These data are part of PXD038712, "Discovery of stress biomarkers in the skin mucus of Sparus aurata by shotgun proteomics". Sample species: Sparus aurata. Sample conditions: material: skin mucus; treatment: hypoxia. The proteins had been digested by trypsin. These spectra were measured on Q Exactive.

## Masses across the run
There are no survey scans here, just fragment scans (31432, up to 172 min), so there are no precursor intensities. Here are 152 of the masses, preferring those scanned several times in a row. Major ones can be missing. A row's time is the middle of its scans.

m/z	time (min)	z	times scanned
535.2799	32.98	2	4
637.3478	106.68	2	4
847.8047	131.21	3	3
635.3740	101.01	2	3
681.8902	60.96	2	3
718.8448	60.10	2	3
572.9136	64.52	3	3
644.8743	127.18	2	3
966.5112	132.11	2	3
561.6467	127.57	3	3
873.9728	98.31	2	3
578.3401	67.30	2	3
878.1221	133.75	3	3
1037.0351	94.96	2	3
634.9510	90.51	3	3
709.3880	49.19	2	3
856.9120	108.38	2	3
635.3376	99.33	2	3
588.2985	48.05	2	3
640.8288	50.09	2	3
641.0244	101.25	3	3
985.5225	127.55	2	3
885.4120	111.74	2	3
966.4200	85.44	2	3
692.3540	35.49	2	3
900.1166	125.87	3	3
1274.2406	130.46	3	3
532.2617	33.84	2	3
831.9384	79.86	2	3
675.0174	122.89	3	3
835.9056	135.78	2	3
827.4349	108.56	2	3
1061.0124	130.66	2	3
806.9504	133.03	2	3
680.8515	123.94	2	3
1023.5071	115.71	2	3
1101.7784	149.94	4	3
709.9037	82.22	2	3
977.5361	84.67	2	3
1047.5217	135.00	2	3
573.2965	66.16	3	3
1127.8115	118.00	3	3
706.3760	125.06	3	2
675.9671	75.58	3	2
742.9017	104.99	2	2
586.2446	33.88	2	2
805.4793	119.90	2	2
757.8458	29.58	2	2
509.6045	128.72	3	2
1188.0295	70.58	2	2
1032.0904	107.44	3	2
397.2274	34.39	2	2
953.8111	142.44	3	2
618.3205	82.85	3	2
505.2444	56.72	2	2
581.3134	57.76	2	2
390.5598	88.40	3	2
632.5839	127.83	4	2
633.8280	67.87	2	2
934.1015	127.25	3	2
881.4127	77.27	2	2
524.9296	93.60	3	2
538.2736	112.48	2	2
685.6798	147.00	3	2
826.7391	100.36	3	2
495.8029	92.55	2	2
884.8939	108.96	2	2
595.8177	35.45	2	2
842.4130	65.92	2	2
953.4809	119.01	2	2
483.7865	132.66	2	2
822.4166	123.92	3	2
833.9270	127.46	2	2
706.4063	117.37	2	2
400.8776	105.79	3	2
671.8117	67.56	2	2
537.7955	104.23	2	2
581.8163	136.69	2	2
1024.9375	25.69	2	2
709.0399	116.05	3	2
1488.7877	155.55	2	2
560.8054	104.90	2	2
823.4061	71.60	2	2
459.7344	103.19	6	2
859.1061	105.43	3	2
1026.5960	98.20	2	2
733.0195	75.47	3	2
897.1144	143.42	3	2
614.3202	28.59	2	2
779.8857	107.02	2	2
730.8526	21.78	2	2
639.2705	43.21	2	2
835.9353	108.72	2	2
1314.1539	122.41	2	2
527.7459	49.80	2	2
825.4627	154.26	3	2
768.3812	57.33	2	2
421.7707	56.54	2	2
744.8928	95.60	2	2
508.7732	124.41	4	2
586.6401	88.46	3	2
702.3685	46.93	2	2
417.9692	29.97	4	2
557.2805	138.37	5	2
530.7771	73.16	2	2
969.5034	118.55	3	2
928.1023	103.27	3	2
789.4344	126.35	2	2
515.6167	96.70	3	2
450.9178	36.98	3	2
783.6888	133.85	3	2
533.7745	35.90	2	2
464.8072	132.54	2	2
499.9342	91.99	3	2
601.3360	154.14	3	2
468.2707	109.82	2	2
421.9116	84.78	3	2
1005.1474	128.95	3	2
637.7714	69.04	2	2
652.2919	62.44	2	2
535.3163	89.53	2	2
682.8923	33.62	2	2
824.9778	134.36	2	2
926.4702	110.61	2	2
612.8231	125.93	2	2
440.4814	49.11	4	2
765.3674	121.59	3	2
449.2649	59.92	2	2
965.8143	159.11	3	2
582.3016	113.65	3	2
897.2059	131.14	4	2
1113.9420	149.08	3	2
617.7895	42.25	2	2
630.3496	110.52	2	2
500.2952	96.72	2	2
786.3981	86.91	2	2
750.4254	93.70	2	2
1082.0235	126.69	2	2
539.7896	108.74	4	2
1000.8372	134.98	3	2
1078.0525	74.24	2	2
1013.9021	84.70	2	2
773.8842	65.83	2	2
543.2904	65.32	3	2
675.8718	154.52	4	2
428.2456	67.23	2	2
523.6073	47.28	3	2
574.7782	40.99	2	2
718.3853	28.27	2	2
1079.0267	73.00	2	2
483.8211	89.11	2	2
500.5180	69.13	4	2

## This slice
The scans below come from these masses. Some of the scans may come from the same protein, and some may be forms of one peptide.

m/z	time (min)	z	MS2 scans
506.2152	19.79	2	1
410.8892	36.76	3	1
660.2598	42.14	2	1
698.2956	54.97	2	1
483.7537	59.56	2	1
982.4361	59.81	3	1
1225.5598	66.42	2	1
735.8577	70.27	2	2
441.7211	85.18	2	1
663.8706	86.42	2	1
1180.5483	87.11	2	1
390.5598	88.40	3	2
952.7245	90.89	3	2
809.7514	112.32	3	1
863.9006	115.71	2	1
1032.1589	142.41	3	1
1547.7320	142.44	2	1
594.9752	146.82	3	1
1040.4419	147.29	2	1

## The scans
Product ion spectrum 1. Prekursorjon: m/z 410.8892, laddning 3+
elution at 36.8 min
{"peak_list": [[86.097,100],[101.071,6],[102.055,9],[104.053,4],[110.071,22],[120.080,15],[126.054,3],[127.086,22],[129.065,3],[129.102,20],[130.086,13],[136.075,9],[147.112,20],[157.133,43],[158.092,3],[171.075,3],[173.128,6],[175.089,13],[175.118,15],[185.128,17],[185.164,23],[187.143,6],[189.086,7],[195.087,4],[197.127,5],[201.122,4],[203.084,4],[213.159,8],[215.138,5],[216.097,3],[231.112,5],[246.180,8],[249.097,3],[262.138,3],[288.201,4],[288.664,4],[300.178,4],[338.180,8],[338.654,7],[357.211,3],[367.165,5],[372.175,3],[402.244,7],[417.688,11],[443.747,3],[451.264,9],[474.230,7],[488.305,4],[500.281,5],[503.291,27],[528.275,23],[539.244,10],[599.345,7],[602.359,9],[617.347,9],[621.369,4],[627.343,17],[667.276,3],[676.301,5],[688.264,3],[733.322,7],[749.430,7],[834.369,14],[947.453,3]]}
Peak assignments: y1 +K at 147.11, y2 +D at 262.14, y5 +GGY at 539.24, y6 +H at 676.30, y6(2+) at 338.65, y7 +G at 733.32, y7(2+) at 367.17, y8 +T at 834.37, y8(2+) at 417.69, y9 +L at 947.45, y9(2+) at 474.23, b2 +AL at 185.13, b8 at 749.43, y1-18 at 129.10, y1-17 at 130.09, a2 at 157.13, LV-28 internal at 185.16, LT-28 internal at 187.14, GH internal at 195.09, LT-18 internal at 197.13, LV internal at 213.16, LT internal at 215.14, immonium L/I at 86.10, immonium H at 110.07, immonium Y at 136.08
Putative IDs:
#1 ALVLTGHGGYDK 99%
From: Vesicle amine transport 1 (VAT1, A0A671XSC5)
Likely interfering peptide: LREEVVTNIR, charge 3, m/z 410.24; its peaks: y1 at 175.12, y2 at 288.20, y3 at 402.24, y4 at 503.29, b4 at 528.28, y5 at 602.36, b5 at 627.34

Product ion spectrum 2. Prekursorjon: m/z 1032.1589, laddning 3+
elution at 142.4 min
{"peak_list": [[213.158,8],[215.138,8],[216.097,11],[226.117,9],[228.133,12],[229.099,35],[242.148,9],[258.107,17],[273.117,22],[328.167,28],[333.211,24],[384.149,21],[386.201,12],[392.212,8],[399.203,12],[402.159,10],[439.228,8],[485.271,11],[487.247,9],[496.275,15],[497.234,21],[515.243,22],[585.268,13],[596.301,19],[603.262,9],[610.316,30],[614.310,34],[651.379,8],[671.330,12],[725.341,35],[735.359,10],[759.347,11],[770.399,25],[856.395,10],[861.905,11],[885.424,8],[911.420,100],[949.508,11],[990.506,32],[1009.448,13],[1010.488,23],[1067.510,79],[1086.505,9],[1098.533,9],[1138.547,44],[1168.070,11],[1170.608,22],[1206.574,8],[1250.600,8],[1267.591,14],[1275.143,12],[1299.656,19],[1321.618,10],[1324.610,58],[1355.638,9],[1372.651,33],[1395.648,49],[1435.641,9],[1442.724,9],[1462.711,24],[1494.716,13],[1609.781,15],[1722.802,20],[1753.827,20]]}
Peak assignments: y3 +SVK at 333.21, y4 +Y at 496.28, y5 +N at 610.32, y6 +D at 725.34, y7 +W at 911.42, y8 +V at 1010.49, y9 +G at 1067.51, y10 +A at 1138.55, y11 +E at 1267.59, y12 +G at 1324.61, y13 +A at 1395.65, y14 +V at 1494.72, y16 +PM at 1722.80, y16(2+) at 861.91, b4 at 402.16, b5 +L at 515.24, b6 +V at 614.31, b7 +G at 671.33, b8 +V at 770.40, b9 +D at 885.42, b14 at 1372.65, b4-18 at 384.15, b5-18 at 497.23, b6-18 at 596.30, b18-17 at 1753.83, a5 at 487.25, LV internal at 213.16, VAG internal at 228.13, PM internal at 229.10, QL internal at 242.15, AGE internal at 258.11, SGQ internal at 273.12, PMV internal at 328.17, SGQL internal at 386.20, PMVA internal at 399.20, PMVAGE internal at 585.27
Putative IDs:
#1 ESGQLVGVDLSTGEPMVAGEAGVWDNYSVK 99%
From: Chaperonin containing TCP1, subunit 6A (zeta 1) (CCT6B, A0A671X5C7)

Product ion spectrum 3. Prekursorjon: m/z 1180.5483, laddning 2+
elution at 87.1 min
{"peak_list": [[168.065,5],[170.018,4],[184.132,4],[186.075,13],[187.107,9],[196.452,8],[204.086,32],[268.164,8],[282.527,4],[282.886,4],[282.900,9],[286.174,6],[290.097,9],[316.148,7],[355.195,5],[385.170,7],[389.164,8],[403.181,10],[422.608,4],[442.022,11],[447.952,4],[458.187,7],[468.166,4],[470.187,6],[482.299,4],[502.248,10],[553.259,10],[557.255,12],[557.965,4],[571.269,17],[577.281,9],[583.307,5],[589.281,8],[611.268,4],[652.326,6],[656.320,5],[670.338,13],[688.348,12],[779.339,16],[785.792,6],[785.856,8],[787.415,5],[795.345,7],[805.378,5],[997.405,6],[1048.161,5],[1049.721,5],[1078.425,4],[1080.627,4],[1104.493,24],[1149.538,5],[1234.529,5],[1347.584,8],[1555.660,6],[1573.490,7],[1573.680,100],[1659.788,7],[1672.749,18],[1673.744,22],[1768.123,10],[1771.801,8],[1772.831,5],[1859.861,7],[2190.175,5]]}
Peak assignments: y5 at 577.28, y7 +SD at 779.34, y10 +PLD at 1104.49, y12 +NE at 1347.58, y14 +PE at 1573.68, y15 +V at 1672.75, y16 +V at 1771.80, b2 +VS at 187.11, b4 +SD at 389.16, b5 +L at 502.25, b6 +S at 589.28, b7 +V at 688.35, b8 +V at 787.42, y14-18 at 1555.66, b6-18 at 571.27, b7-18 at 670.34, SVV-18 internal at 268.16, SVV internal at 286.17, SSD internal at 290.10, SDL internal at 316.15, SSDL internal at 403.18, PENE internal at 470.19, y15 13C at 1673.74
Putative IDs:
#1 VSSDLSVVPENEPLDSDTEAEK 90%
From: Myosin IXB (MYO9B, A0A671YTT9)

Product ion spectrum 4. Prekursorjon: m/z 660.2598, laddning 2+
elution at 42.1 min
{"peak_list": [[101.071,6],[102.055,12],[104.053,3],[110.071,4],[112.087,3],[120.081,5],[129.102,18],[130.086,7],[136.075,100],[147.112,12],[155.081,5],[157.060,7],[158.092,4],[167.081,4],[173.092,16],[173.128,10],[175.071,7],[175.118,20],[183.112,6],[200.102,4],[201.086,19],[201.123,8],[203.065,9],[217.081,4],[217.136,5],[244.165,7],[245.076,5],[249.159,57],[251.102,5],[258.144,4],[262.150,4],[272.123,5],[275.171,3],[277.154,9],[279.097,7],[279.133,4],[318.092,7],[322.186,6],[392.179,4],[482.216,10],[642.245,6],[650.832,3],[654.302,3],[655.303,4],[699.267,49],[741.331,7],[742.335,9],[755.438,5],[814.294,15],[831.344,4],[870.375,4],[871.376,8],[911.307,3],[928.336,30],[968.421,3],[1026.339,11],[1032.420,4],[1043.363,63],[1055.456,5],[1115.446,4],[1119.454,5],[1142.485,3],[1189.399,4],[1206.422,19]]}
Peak assignments: y1 +R at 175.12, y2 +F at 322.19, y3 +C[+57.0215] at 482.22, y4 +C[+57.0215] at 642.25, y5 +G at 699.27, y6 +D at 814.29, y7 +N at 928.34, y8 +D at 1043.36, y9 +Y at 1206.42, b2 +IY at 277.15, b3 +D at 392.18, y1-17 at 158.09, y7-17 at 911.31, y8-17 at 1026.34, y9-17 at 1189.40, a2 at 249.16, YD-28 internal at 251.10, YD internal at 279.10, immonium R-17 at 112.09, immonium F at 120.08, immonium Y at 136.08
Putative IDs:
#1 IYDNDGC[+57.0215]C[+57.0215]FR 99%
From: Uncharacterized protein (A0A671UBK6)
Likely interfering peptide: SDDEESFNMSR, charge 2, m/z 658.75; its peaks: b2 at 203.07, y2 at 262.15, b3 at 318.09, y5 at 654.30, y6 at 741.33, y7 at 870.38

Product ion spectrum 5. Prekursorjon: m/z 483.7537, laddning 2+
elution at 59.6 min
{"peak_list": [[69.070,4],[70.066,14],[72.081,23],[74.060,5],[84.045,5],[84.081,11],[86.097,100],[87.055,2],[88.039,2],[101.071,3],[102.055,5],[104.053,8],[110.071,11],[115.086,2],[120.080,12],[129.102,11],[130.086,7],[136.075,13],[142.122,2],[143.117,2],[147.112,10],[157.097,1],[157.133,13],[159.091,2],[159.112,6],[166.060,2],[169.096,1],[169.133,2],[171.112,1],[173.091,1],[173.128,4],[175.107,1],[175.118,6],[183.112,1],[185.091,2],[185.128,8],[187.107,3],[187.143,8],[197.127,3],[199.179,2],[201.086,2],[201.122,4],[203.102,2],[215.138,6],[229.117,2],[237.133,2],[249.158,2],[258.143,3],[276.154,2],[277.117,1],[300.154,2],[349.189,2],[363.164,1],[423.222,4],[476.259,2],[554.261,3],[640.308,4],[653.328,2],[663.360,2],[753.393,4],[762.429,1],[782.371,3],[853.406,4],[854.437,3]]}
Peak assignments: y1 +K at 147.11, y2 +E at 276.15, y3 +F at 423.22, y4 +M at 554.26, y5 +V at 653.33, y6 +E at 782.37, y7 +A at 853.41, b2 +IA at 185.13, y1-18 at 129.10, y1-17 at 130.09, y2-18 at 258.14, a2 at 157.13, AE-28 internal at 173.09, AE internal at 201.09, EV-28 internal at 201.12, EV internal at 229.12, FE internal at 277.12, AEV internal at 300.15, immonium V at 72.08, immonium E-18 at 84.05, immonium K-17 at 84.08, immonium L/I at 86.10, immonium E at 102.06, immonium M at 104.05, immonium F at 120.08
Putative IDs:
#1 IAEVMFEK 99%
From: Zgc:101810 (zgc:101810, A0A671VKG1)

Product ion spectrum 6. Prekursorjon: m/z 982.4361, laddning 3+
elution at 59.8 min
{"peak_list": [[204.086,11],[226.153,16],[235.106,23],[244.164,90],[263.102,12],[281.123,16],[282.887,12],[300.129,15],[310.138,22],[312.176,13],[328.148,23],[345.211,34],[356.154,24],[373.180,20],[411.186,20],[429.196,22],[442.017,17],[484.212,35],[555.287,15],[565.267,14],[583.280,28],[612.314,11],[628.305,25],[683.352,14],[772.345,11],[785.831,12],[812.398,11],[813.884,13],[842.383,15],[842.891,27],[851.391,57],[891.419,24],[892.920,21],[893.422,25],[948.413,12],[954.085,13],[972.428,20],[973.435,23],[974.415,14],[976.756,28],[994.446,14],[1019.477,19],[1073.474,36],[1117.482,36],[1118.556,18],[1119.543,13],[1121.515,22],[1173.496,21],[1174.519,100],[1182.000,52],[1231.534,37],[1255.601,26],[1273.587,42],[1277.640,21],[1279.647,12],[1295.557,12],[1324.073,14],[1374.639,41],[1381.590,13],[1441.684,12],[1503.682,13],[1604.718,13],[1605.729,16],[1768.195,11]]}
Peak assignments: y2 +PK at 244.16, y3 +T at 345.21, y8 at 891.42, y9 +Q at 1019.48, y11 +HV at 1255.60, y11(2+) at 628.31, y12 +W at 1441.68, y14(2+) +GQ at 813.88, y16(2+) +SA at 892.92, y20(2+) at 1117.48, y21(2+) +E at 1182.00, y22(2+) +V at 1231.53, y23(2+) +Q at 1295.56, y24(2+) +G at 1324.07, b4 at 356.15, b5 +Q at 484.21, b6 +V at 583.28, y2-18 at 226.15, y21-17(2+) at 1173.50, b3-18 at 281.12, b6-18 at 565.27, a6 at 555.29, precursor-17(3+) at 976.76, NGQ internal at 300.13, y16(2+) 13C at 893.42
Putative IDs:
#1 SPNGQVESC[+57.0215]SDSAGQWHVQGETC[+57.0215]VTPK 99%
From: Uncharacterized protein (A0A671UBK6)

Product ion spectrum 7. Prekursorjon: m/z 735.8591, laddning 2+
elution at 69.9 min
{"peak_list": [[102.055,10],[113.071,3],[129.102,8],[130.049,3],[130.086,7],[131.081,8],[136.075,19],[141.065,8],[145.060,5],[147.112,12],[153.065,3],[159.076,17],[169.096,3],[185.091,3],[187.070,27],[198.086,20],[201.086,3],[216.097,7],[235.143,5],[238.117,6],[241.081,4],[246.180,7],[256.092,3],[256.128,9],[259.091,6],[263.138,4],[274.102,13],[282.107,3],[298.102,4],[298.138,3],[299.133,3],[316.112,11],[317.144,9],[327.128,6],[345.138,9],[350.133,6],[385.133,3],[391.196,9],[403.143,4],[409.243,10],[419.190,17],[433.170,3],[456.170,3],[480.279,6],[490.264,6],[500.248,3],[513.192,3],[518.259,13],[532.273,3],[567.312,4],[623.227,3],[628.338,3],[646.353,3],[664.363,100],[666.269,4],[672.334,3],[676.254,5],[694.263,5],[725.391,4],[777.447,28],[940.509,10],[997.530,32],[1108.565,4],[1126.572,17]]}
Peak assignments: y1 +K at 147.11, y2 +V at 246.18, y3 +Y at 409.24, y4 +A at 480.28, y5 +S at 567.31, y6 +P at 664.36, y7 +I at 777.45, y8 +Y at 940.51, y9 +G at 997.53, y10 +E at 1126.57, b2 +AS at 159.08, b3 +G at 216.10, b4 +E at 345.14, b7 +EGY at 694.26, y1-18 at 129.10, y1-17 at 130.09, y6-18 at 646.35, y9-18(2+) at 490.26, y10-18 at 1108.57, b2-18 at 141.07, b3-18 at 198.09, b4-18 at 327.13, b5-18 at 456.17, b6-18 at 513.19, b7-18 at 676.25, a2 at 131.08, a4 at 317.14, a7 at 666.27, SG internal at 145.06, PS internal at 185.09, GE internal at 187.07, YV-28 internal at 235.14, PSA-18 internal at 238.12, EE-18 internal at 241.08, SGE-18 internal at 256.09, PSA internal at 256.13, EE internal at 259.09, YV internal at 263.14, SGE internal at 274.10, GEE-18 internal at 298.10, GEE internal at 316.11, EGY internal at 350.13, SGEE internal at 403.14, PSAY internal at 419.19, PSAYV internal at 518.26, immonium E at 102.06, immonium Y at 136.08
Putative IDs:
#1 ASGEEGYIPSAYVK 99%
From: Thyroid hormone receptor interactor 10 (TRIP10, A0A671TZK2)

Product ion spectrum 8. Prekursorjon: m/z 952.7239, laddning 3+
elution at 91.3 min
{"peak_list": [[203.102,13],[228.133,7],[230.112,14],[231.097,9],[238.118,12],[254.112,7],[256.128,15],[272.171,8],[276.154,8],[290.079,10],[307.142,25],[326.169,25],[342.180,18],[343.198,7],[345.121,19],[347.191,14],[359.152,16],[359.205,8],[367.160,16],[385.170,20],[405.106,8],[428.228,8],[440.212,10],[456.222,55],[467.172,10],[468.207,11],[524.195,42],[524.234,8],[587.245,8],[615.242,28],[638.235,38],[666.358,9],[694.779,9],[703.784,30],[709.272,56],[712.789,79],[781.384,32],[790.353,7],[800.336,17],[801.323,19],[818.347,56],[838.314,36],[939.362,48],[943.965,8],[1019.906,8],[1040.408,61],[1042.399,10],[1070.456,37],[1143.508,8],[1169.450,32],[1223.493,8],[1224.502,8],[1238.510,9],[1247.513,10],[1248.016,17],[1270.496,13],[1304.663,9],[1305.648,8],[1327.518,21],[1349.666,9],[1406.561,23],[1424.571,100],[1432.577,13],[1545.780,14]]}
Peak assignments: y2 +C[+57.0215]K at 307.14, y3 +C[+57.0215] at 467.17, y4 +G at 524.20, y5 +N at 638.24, y6 +A at 709.27, y7 +E at 838.31, y8 +T at 939.36, y9 +T at 1040.41, y10 +E at 1169.45, y11 +T at 1270.50, y12 +G at 1327.52, y13 +P at 1424.57, y13(2+) at 712.79, y18(2+) at 1019.91, y22(2+) at 1247.51, b2 +TT at 203.10, b7 at 818.35, b10 +PLD at 1143.51, b12 +C[+57.0215]E at 1432.58, y13-18 at 1406.56, y13-18(2+) at 703.78, y22-18(2+) at 1238.51, b3-18 at 345.12, b7-18 at 800.34, b7-17 at 801.32, a7 at 790.35, TE internal at 231.10, PGT-18 internal at 238.12, PGT internal at 256.13, C[+57.0215]E internal at 290.08, PLD internal at 326.17, PPF internal at 342.18, EPGT internal at 385.17, DC[+57.0215]E internal at 405.11, NPLD internal at 440.21, PPFN internal at 456.22, PLDC[+57.0215]E internal at 615.24, PPFNPL internal at 666.36, y22(2+) 13C at 1248.02
Putative IDs:
#1 TTC[+57.0215]PPFNPLDC[+57.0215]EPGTETTEANGC[+57.0215]C[+57.0215]K 99%
From: Uncharacterized protein (A0A671UBK6)

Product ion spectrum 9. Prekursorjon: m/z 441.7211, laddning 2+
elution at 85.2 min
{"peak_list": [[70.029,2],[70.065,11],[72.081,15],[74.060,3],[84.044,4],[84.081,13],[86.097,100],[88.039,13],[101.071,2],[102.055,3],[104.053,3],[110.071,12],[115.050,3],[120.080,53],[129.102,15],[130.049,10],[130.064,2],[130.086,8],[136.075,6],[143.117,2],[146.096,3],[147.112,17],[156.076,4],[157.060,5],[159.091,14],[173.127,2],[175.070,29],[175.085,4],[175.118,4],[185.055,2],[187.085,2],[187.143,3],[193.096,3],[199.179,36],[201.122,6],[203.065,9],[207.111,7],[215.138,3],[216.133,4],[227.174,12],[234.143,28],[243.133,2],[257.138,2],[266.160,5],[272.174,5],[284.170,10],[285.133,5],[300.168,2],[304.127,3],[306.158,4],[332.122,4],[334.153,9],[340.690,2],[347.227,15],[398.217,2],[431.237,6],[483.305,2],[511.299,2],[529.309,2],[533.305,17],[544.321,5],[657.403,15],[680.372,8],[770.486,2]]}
Peak assignments: y1 +K at 147.11, y2 +S at 234.14, y3 +L at 347.23, y4 +W at 533.31, y5 +F at 680.37, y5(2+) at 340.69, b2 +DS at 203.07, y1-18 at 129.10, y1-17 at 130.09, y2-18 at 216.13, b2-18 at 185.06, b3-18 at 332.12, a1 at 88.04, a2 at 175.07, LS-28 internal at 173.13, LS internal at 201.12, WL-28 internal at 272.17, WL internal at 300.17, FW-28 internal at 306.16, FW internal at 334.15, immonium K-17 at 84.08, immonium L/I at 86.10, immonium F at 120.08, immonium W at 159.09
Putative IDs:
#1 DSFWLSK 99%
From: Zgc:101810 (zgc:101810, A0A671VKG1)

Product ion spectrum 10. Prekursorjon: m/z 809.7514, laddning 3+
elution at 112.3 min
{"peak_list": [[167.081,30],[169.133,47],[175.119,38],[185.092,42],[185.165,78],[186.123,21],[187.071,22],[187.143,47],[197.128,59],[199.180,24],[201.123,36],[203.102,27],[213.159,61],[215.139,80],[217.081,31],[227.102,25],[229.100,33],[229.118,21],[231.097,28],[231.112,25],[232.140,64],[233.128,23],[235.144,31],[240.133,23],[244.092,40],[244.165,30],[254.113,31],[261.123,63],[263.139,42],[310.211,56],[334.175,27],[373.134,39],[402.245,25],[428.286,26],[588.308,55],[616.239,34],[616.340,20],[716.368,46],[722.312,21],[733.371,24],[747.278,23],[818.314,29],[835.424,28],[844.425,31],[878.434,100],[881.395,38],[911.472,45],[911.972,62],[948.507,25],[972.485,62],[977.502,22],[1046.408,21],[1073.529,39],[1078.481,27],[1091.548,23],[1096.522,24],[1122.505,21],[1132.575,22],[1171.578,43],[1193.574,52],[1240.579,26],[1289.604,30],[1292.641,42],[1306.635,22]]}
Peak assignments: y1 +R at 175.12, y2 +G at 232.14, y4 +AV at 402.25, y6 +GE at 588.31, y7 +Q at 716.37, y8 +Q at 844.43, y10 +GA at 972.49, y11 +T at 1073.53, y13 +SE at 1289.60, a2 at 199.18
Putative IDs:
#1 LLQGQGVDTLLSETGAQQGEAVGR 90%
From: fructose-2,6-bisphosphate 2-phosphatase (tigarb, A0A671W1H5)

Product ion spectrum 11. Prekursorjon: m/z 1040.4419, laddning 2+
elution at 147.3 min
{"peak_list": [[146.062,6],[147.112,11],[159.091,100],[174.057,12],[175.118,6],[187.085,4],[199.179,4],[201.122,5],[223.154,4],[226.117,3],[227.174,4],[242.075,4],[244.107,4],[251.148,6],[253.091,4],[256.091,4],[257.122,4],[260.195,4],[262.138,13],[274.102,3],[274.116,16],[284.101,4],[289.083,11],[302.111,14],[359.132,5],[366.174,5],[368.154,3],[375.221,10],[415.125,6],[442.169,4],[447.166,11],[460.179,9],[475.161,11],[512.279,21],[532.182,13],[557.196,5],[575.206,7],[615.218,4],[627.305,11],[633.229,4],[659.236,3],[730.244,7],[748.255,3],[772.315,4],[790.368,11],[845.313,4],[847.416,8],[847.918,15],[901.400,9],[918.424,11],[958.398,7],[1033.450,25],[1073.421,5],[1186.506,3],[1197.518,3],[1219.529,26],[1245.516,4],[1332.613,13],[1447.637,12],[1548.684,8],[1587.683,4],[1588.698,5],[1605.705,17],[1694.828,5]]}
Peak assignments: y1 +K at 147.11, y2 +D at 262.14, y3 +I at 375.22, y4 +H at 512.28, y5 +D at 627.31, y6 +Y at 790.37, y7 +Q at 918.42, y8 +D at 1033.45, y9 +W at 1219.53, y10 +L at 1332.61, y11 +D at 1447.64, y12 +T at 1548.68, y13 +G at 1605.71, b1 +[+42.0106]-M at 174.06, b2 +D at 289.08, b3 +W at 475.16, b4 +G at 532.18, b5 +T at 633.23, b6 +D at 748.26, y7-17 at 901.40, y13-18 at 1587.68, b5-18 at 615.22, b6-18 at 730.24, a1 at 146.06, a3 at 447.17, HI-28 internal at 223.15, WG internal at 244.11, HI internal at 251.15, DH internal at 253.09, GTD-18 internal at 256.09, GTD internal at 274.10, DW-28 internal at 274.12, DW internal at 302.11, DWG internal at 359.13, DHI internal at 366.17, DWGT internal at 460.18, immonium W at 159.09, y13-18 13C at 1588.70
Putative IDs:
#1 [+42.0106]-MDWGTDLWDQYDHIDK 99%
From: Thyroid hormone receptor interactor 10 (TRIP10, A0A671TZK2)

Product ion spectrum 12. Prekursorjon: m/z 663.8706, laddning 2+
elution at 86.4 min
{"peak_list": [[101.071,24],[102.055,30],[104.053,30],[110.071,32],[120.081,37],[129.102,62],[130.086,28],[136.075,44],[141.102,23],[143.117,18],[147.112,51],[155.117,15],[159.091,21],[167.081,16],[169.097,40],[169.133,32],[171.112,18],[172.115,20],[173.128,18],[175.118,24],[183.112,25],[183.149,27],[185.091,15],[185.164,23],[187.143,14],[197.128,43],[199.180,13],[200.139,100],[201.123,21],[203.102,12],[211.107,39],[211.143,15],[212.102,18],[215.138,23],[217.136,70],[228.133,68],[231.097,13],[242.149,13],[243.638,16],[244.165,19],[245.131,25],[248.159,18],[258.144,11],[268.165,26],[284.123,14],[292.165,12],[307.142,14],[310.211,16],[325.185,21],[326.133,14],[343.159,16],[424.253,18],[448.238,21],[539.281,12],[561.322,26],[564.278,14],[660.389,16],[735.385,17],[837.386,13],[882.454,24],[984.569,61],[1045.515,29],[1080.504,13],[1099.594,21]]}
Peak assignments: y1 +K at 147.11, y2 +T at 248.16, y4 +AE at 448.24, y5 +I at 561.32, y6 +V at 660.39, y9 +PNL at 984.57, y10 +D at 1099.59, b2 +NL at 228.13, b3 +D at 343.16, y1-18 at 129.10, y1-17 at 130.09, b2-17 at 211.11, b3-17 at 326.13, a2 at 200.14, PNL internal at 325.19, PNLV internal at 424.25, immonium E at 102.06
Putative IDs:
#1 NLDPNLVIAETK 90%
From: Nuclear receptor-binding protein (NRBP1, A0A671V3F5)

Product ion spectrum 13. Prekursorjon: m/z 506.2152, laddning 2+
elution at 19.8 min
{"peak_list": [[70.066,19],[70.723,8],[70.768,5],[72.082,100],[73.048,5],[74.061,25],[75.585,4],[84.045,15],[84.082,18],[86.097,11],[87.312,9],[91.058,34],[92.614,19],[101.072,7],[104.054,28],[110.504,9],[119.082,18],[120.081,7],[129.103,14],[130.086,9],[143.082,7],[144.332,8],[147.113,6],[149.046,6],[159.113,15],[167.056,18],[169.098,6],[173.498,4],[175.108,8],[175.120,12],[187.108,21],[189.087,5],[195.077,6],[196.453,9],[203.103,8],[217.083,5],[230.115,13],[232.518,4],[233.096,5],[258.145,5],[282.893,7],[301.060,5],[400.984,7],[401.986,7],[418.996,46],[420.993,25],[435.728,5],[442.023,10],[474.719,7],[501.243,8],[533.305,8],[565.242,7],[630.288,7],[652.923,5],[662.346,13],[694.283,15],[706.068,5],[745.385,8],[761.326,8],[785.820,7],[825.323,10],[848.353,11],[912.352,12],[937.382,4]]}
Peak assignments: y1 +R at 175.12, y4 +NM[+15.9949]E at 565.24, y5 +E at 694.28, y6 +M at 825.32, y7 +S at 912.35, b2 +VS at 187.11, y4-64 at 501.24, y5-64 at 630.29, y6-64 at 761.33, y7-64 at 848.35, b2-18 at 169.10, a2 at 159.11, immonium V at 72.08, immonium E-18 at 84.05, immonium M at 104.05
Putative IDs:
#1 VSMENM[+15.9949]ER 99%
From: Anamorsin (CIAPIN1, A0A671WKT7)

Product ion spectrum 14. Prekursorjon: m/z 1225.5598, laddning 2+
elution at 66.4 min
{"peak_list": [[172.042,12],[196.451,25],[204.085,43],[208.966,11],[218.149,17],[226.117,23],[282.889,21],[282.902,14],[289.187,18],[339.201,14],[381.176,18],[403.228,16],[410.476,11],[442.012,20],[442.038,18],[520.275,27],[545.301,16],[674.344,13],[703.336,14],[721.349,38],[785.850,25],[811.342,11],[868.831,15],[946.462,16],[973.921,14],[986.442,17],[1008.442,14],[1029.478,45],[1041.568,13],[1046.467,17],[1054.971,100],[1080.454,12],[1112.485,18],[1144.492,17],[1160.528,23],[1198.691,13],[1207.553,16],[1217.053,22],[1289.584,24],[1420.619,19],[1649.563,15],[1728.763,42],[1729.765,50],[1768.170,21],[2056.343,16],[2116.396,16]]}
Peak assignments: none
Putative IDs: no peptide assigned

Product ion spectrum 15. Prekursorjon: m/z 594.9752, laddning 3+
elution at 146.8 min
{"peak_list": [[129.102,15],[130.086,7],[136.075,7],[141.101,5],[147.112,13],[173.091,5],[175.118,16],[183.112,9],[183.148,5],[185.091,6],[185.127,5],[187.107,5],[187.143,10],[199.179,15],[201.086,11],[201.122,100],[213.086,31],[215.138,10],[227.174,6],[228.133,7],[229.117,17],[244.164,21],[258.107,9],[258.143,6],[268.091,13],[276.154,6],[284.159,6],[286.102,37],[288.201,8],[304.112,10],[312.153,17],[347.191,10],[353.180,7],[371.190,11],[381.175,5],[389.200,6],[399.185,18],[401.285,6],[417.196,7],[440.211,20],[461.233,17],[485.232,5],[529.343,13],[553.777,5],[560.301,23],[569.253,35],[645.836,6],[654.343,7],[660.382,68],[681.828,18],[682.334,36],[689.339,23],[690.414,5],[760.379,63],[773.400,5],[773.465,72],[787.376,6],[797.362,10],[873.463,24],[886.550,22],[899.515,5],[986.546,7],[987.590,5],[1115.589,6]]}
Peak assignments: y1 +K at 147.11, y2 +E at 276.15, y3 +A at 347.19, y4 +N at 461.23, y5 +V at 560.30, y6 +E at 689.34, y7 +A at 760.38, y8 +I at 873.46, y9 +L at 986.55, y10 +E at 1115.59, b2 +DL at 229.12, b7 at 797.36, y1-18 at 129.10, y1-17 at 130.09, y2-18 at 258.14, a2 at 201.12, PDV internal at 312.15, QEL-18 internal at 353.18, QEL internal at 371.19, PDVQ internal at 440.21, PDVQE internal at 569.25, PDVQEL internal at 682.33
Putative IDs:
#1 DLPDVQELIAEVNAEK 99%
From: Signal recognition particle subunit SRP68 (SRP68, A0A671YGS2)

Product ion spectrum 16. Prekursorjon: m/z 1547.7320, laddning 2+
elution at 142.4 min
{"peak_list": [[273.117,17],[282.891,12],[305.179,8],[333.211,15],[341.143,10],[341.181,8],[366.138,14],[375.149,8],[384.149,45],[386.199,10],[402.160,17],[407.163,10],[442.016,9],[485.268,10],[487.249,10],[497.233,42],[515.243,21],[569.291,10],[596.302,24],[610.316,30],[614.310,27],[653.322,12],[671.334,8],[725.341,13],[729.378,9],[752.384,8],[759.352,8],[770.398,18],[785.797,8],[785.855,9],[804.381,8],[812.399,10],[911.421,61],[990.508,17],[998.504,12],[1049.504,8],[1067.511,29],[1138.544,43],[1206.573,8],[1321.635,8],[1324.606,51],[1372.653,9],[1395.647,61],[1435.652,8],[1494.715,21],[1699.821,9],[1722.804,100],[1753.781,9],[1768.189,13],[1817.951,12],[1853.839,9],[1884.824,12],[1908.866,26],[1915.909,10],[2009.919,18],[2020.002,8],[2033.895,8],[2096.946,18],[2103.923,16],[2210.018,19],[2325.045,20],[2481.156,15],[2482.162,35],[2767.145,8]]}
Same neutral mass as scan 2, in a different charge state and at about the same time. Shared peaks include that scan's y6, y7, y9, y10, y12, y13, y14 and y16.
Peak assignments: y3 +SVK at 333.21, y5 +NY at 610.32, y6 +D at 725.34, y7 +W at 911.42, y9 +GV at 1067.51, y10 +A at 1138.54, y12 +GE at 1324.61, y13 +A at 1395.65, y14 +V at 1494.72, y16 +PM at 1722.80, y18 +GE at 1908.87, y19 +T at 2009.92, y20 +S at 2096.95, y21 +L at 2210.02, y22 +D at 2325.05, y24 +GV at 2481.16, b4 at 402.16, b5 +L at 515.24, b6 +V at 614.31, b7 +G at 671.33, b8 +V at 770.40, b10 +DL at 998.50, b14 at 1372.65, b17 +PMV at 1699.82, y9-18 at 1049.50, y15-18(2+) at 804.38, b4-18 at 384.15, b5-18 at 497.23, b6-18 at 596.30, b7-18 at 653.32, b8-18 at 752.38, a5 at 487.25, SGQ internal at 273.12, STGE internal at 375.15, SGQL internal at 386.20, y24 13C at 2482.16
Putative IDs:
#1 ESGQLVGVDLSTGEPMVAGEAGVWDNYSVK 99%
From: Chaperonin containing TCP1, subunit 6A (zeta 1) (CCT6B, A0A671X5C7)

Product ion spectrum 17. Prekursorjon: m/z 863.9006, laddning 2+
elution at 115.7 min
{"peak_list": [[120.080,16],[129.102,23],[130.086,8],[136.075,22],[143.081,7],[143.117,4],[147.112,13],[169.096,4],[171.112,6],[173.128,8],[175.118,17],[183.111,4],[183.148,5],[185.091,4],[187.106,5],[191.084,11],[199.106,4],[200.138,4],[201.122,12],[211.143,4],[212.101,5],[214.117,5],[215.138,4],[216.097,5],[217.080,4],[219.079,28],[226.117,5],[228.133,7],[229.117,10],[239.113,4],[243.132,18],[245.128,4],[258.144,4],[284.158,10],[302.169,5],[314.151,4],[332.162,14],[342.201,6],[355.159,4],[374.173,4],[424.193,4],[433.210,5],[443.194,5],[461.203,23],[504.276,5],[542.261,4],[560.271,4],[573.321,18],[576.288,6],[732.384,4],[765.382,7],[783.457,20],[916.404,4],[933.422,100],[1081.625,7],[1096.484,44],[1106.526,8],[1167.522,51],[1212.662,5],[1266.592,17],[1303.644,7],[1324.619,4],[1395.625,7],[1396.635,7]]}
Peak assignments: y1 +R at 175.12, y5 at 576.29, y8 +PME at 933.42, y9 +Y at 1096.48, y10 +A at 1167.52, y11 +V at 1266.59, y12 +E at 1395.63, b2 +SM at 219.08, b3 +L at 332.16, b4 +E at 461.20, b5 +V at 560.27, y8-17 at 916.40, b3-18 at 314.15, b4-18 at 443.19, b5-18 at 542.26, a2 at 191.08, a4 at 433.21, VA-28 internal at 143.12, VA internal at 171.11, EV-28 internal at 201.12, LE-28 internal at 215.14, EV internal at 229.12, LE internal at 243.13, ML internal at 245.13, LEV internal at 342.20, MLE internal at 374.17, immonium Y at 136.08, y12 13C at 1396.64
Putative IDs:
#1 SMLEVAYPMENGMVR 99%
From: Zgc:101810 (zgc:101810, A0A671VKG1)

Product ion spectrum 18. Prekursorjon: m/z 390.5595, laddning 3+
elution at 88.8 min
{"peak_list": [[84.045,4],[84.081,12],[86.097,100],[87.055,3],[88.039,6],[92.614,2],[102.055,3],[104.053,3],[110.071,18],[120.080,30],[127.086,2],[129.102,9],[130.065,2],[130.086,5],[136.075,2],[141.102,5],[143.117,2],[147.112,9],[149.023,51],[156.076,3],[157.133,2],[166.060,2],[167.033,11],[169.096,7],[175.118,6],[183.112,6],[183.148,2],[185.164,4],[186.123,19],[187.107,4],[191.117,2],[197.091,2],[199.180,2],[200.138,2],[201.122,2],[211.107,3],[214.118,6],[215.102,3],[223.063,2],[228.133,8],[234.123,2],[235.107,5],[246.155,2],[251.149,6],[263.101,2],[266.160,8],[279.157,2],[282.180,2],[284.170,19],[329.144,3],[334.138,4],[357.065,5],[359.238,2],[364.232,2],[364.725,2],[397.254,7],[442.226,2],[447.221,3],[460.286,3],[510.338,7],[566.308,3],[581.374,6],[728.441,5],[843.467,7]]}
Peak assignments: y1 +K at 147.11, y2 +H at 284.17, y3 +I at 397.25, y4 +L at 510.34, y5 +A at 581.37, y6 +F at 728.44, y6(2+) at 364.73, y7 +D at 843.47, b2 +LN at 228.13, b4 +VD at 442.23, y1-18 at 129.10, y1-17 at 130.09, y2-18 at 266.16, b2-17 at 211.11, a2 at 200.14, NV-28 internal at 186.12, VD-28 internal at 187.11, NV internal at 214.12, VD internal at 215.10, DF-28 internal at 235.11, IH internal at 251.15, DF internal at 263.10, NVD internal at 329.14, DFA internal at 334.14, LIH internal at 364.23, DFAL internal at 447.22, immonium K-17 at 84.08, immonium L/I at 86.10, immonium N at 87.06, immonium D at 88.04, immonium H at 110.07, immonium F at 120.08
Putative IDs:
#1 LNVDFALIHK 99%
From: ribose-phosphate diphosphokinase (LOC115577330, A0A671XCG2)

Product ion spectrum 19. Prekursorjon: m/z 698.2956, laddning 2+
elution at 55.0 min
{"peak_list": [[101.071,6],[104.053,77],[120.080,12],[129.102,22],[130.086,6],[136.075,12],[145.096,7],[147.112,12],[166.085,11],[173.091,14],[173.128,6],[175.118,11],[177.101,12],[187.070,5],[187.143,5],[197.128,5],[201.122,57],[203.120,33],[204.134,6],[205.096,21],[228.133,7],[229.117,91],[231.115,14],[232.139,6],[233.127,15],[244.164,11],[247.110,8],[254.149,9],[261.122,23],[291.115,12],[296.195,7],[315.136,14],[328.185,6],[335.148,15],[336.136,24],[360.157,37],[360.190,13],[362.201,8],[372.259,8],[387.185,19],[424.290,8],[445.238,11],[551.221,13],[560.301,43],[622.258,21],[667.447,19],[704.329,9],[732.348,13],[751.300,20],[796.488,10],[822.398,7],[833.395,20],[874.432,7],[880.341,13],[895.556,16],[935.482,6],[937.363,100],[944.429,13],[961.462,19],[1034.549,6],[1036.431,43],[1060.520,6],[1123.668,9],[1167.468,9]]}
Peak assignments: y1 +R at 175.12, y2 +C[+57.0215] at 335.15, y4 +SE at 551.22, y5 +A at 622.26, y6 +E at 751.30, y7 +E at 880.34, y8 +G at 937.36, y9 +V at 1036.43, y10 +M at 1167.47, b2 +DL at 229.12, b3 +M at 360.16, a2 at 201.12, GE internal at 187.07, MV-28 internal at 203.12, MV internal at 231.12, immonium M at 104.05
Putative IDs:
#1 DLMVGEEASEC[+57.0215]R 99%
From: Zgc:101810 (zgc:101810, A0A671VKG1)
Likely interfering peptide: ATVDIVEPVVKPK, charge 2, m/z 697.92; its peaks: y1 at 147.11, b2 at 173.09, y2 at 244.16, y3 at 372.26, b4 at 387.19, y6 at 667.45, y7 at 796.49, y8 at 895.56, y10 at 1123.67

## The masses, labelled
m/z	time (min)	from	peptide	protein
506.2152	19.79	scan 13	VSMENM[+15.9949]ER	CIAPIN1
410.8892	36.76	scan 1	ALVLTGHGGYDK	VAT1
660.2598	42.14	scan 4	IYDNDGC[+57.0215]C[+57.0215]FR	Uncharacterized protein (A0A671UBK6)
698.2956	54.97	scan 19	DLMVGEEASEC[+57.0215]R	Zgc:101810 (A0A671VKG1)
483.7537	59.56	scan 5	IAEVMFEK	Zgc:101810 (A0A671VKG1)
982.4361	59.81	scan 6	SPNGQVESC[+57.0215]SDSAGQWHVQGETC[+57.0215]VTPK	Uncharacterized protein (A0A671UBK6)
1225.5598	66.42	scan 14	not assigned	-
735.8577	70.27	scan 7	ASGEEGYIPSAYVK	TRIP10
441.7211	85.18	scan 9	DSFWLSK	Zgc:101810 (A0A671VKG1)
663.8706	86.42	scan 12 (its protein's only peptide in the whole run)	NLDPNLVIAETK	NRBP1 (rests on one peptide)
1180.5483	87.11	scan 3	VSSDLSVVPENEPLDSDTEAEK	MYO9B
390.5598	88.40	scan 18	LNVDFALIHK	ribose-phosphate diphosphokinase (A0A671XCG2)
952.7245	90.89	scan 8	TTC[+57.0215]PPFNPLDC[+57.0215]EPGTETTEANGC[+57.0215]C[+57.0215]K	Uncharacterized protein (A0A671UBK6)
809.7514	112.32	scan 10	LLQGQGVDTLLSETGAQQGEAVGR	tigarb
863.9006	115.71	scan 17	SMLEVAYPMENGMVR	Zgc:101810 (A0A671VKG1)
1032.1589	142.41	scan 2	ESGQLVGVDLSTGEPMVAGEAGVWDNYSVK	CCT6B
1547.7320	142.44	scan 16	ESGQLVGVDLSTGEPMVAGEAGVWDNYSVK	CCT6B
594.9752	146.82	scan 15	DLPDVQELIAEVNAEK	SRP68
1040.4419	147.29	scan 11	[+42.0106]-MDWGTDLWDQYDHIDK	TRIP10

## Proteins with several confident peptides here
- Scans 4, 6 and 8: 3 peptides of Uncharacterized protein (A0A671UBK6). These scans cover residues 124-133, 295-321 and 910-934 of its 1041 residues.
- Scans 5, 9, 17 and 19: 4 peptides of Zgc:101810 (zgc:101810, A0A671VKG1). These scans cover residues 54-80, 123-130 and 371-377 of its 396 residues.
- Scans 7 and 11: 2 peptides of Thyroid hormone receptor interactor 10 (TRIP10, A0A671TZK2). These scans cover residues 1-16 and 562-575 of its 578 residues.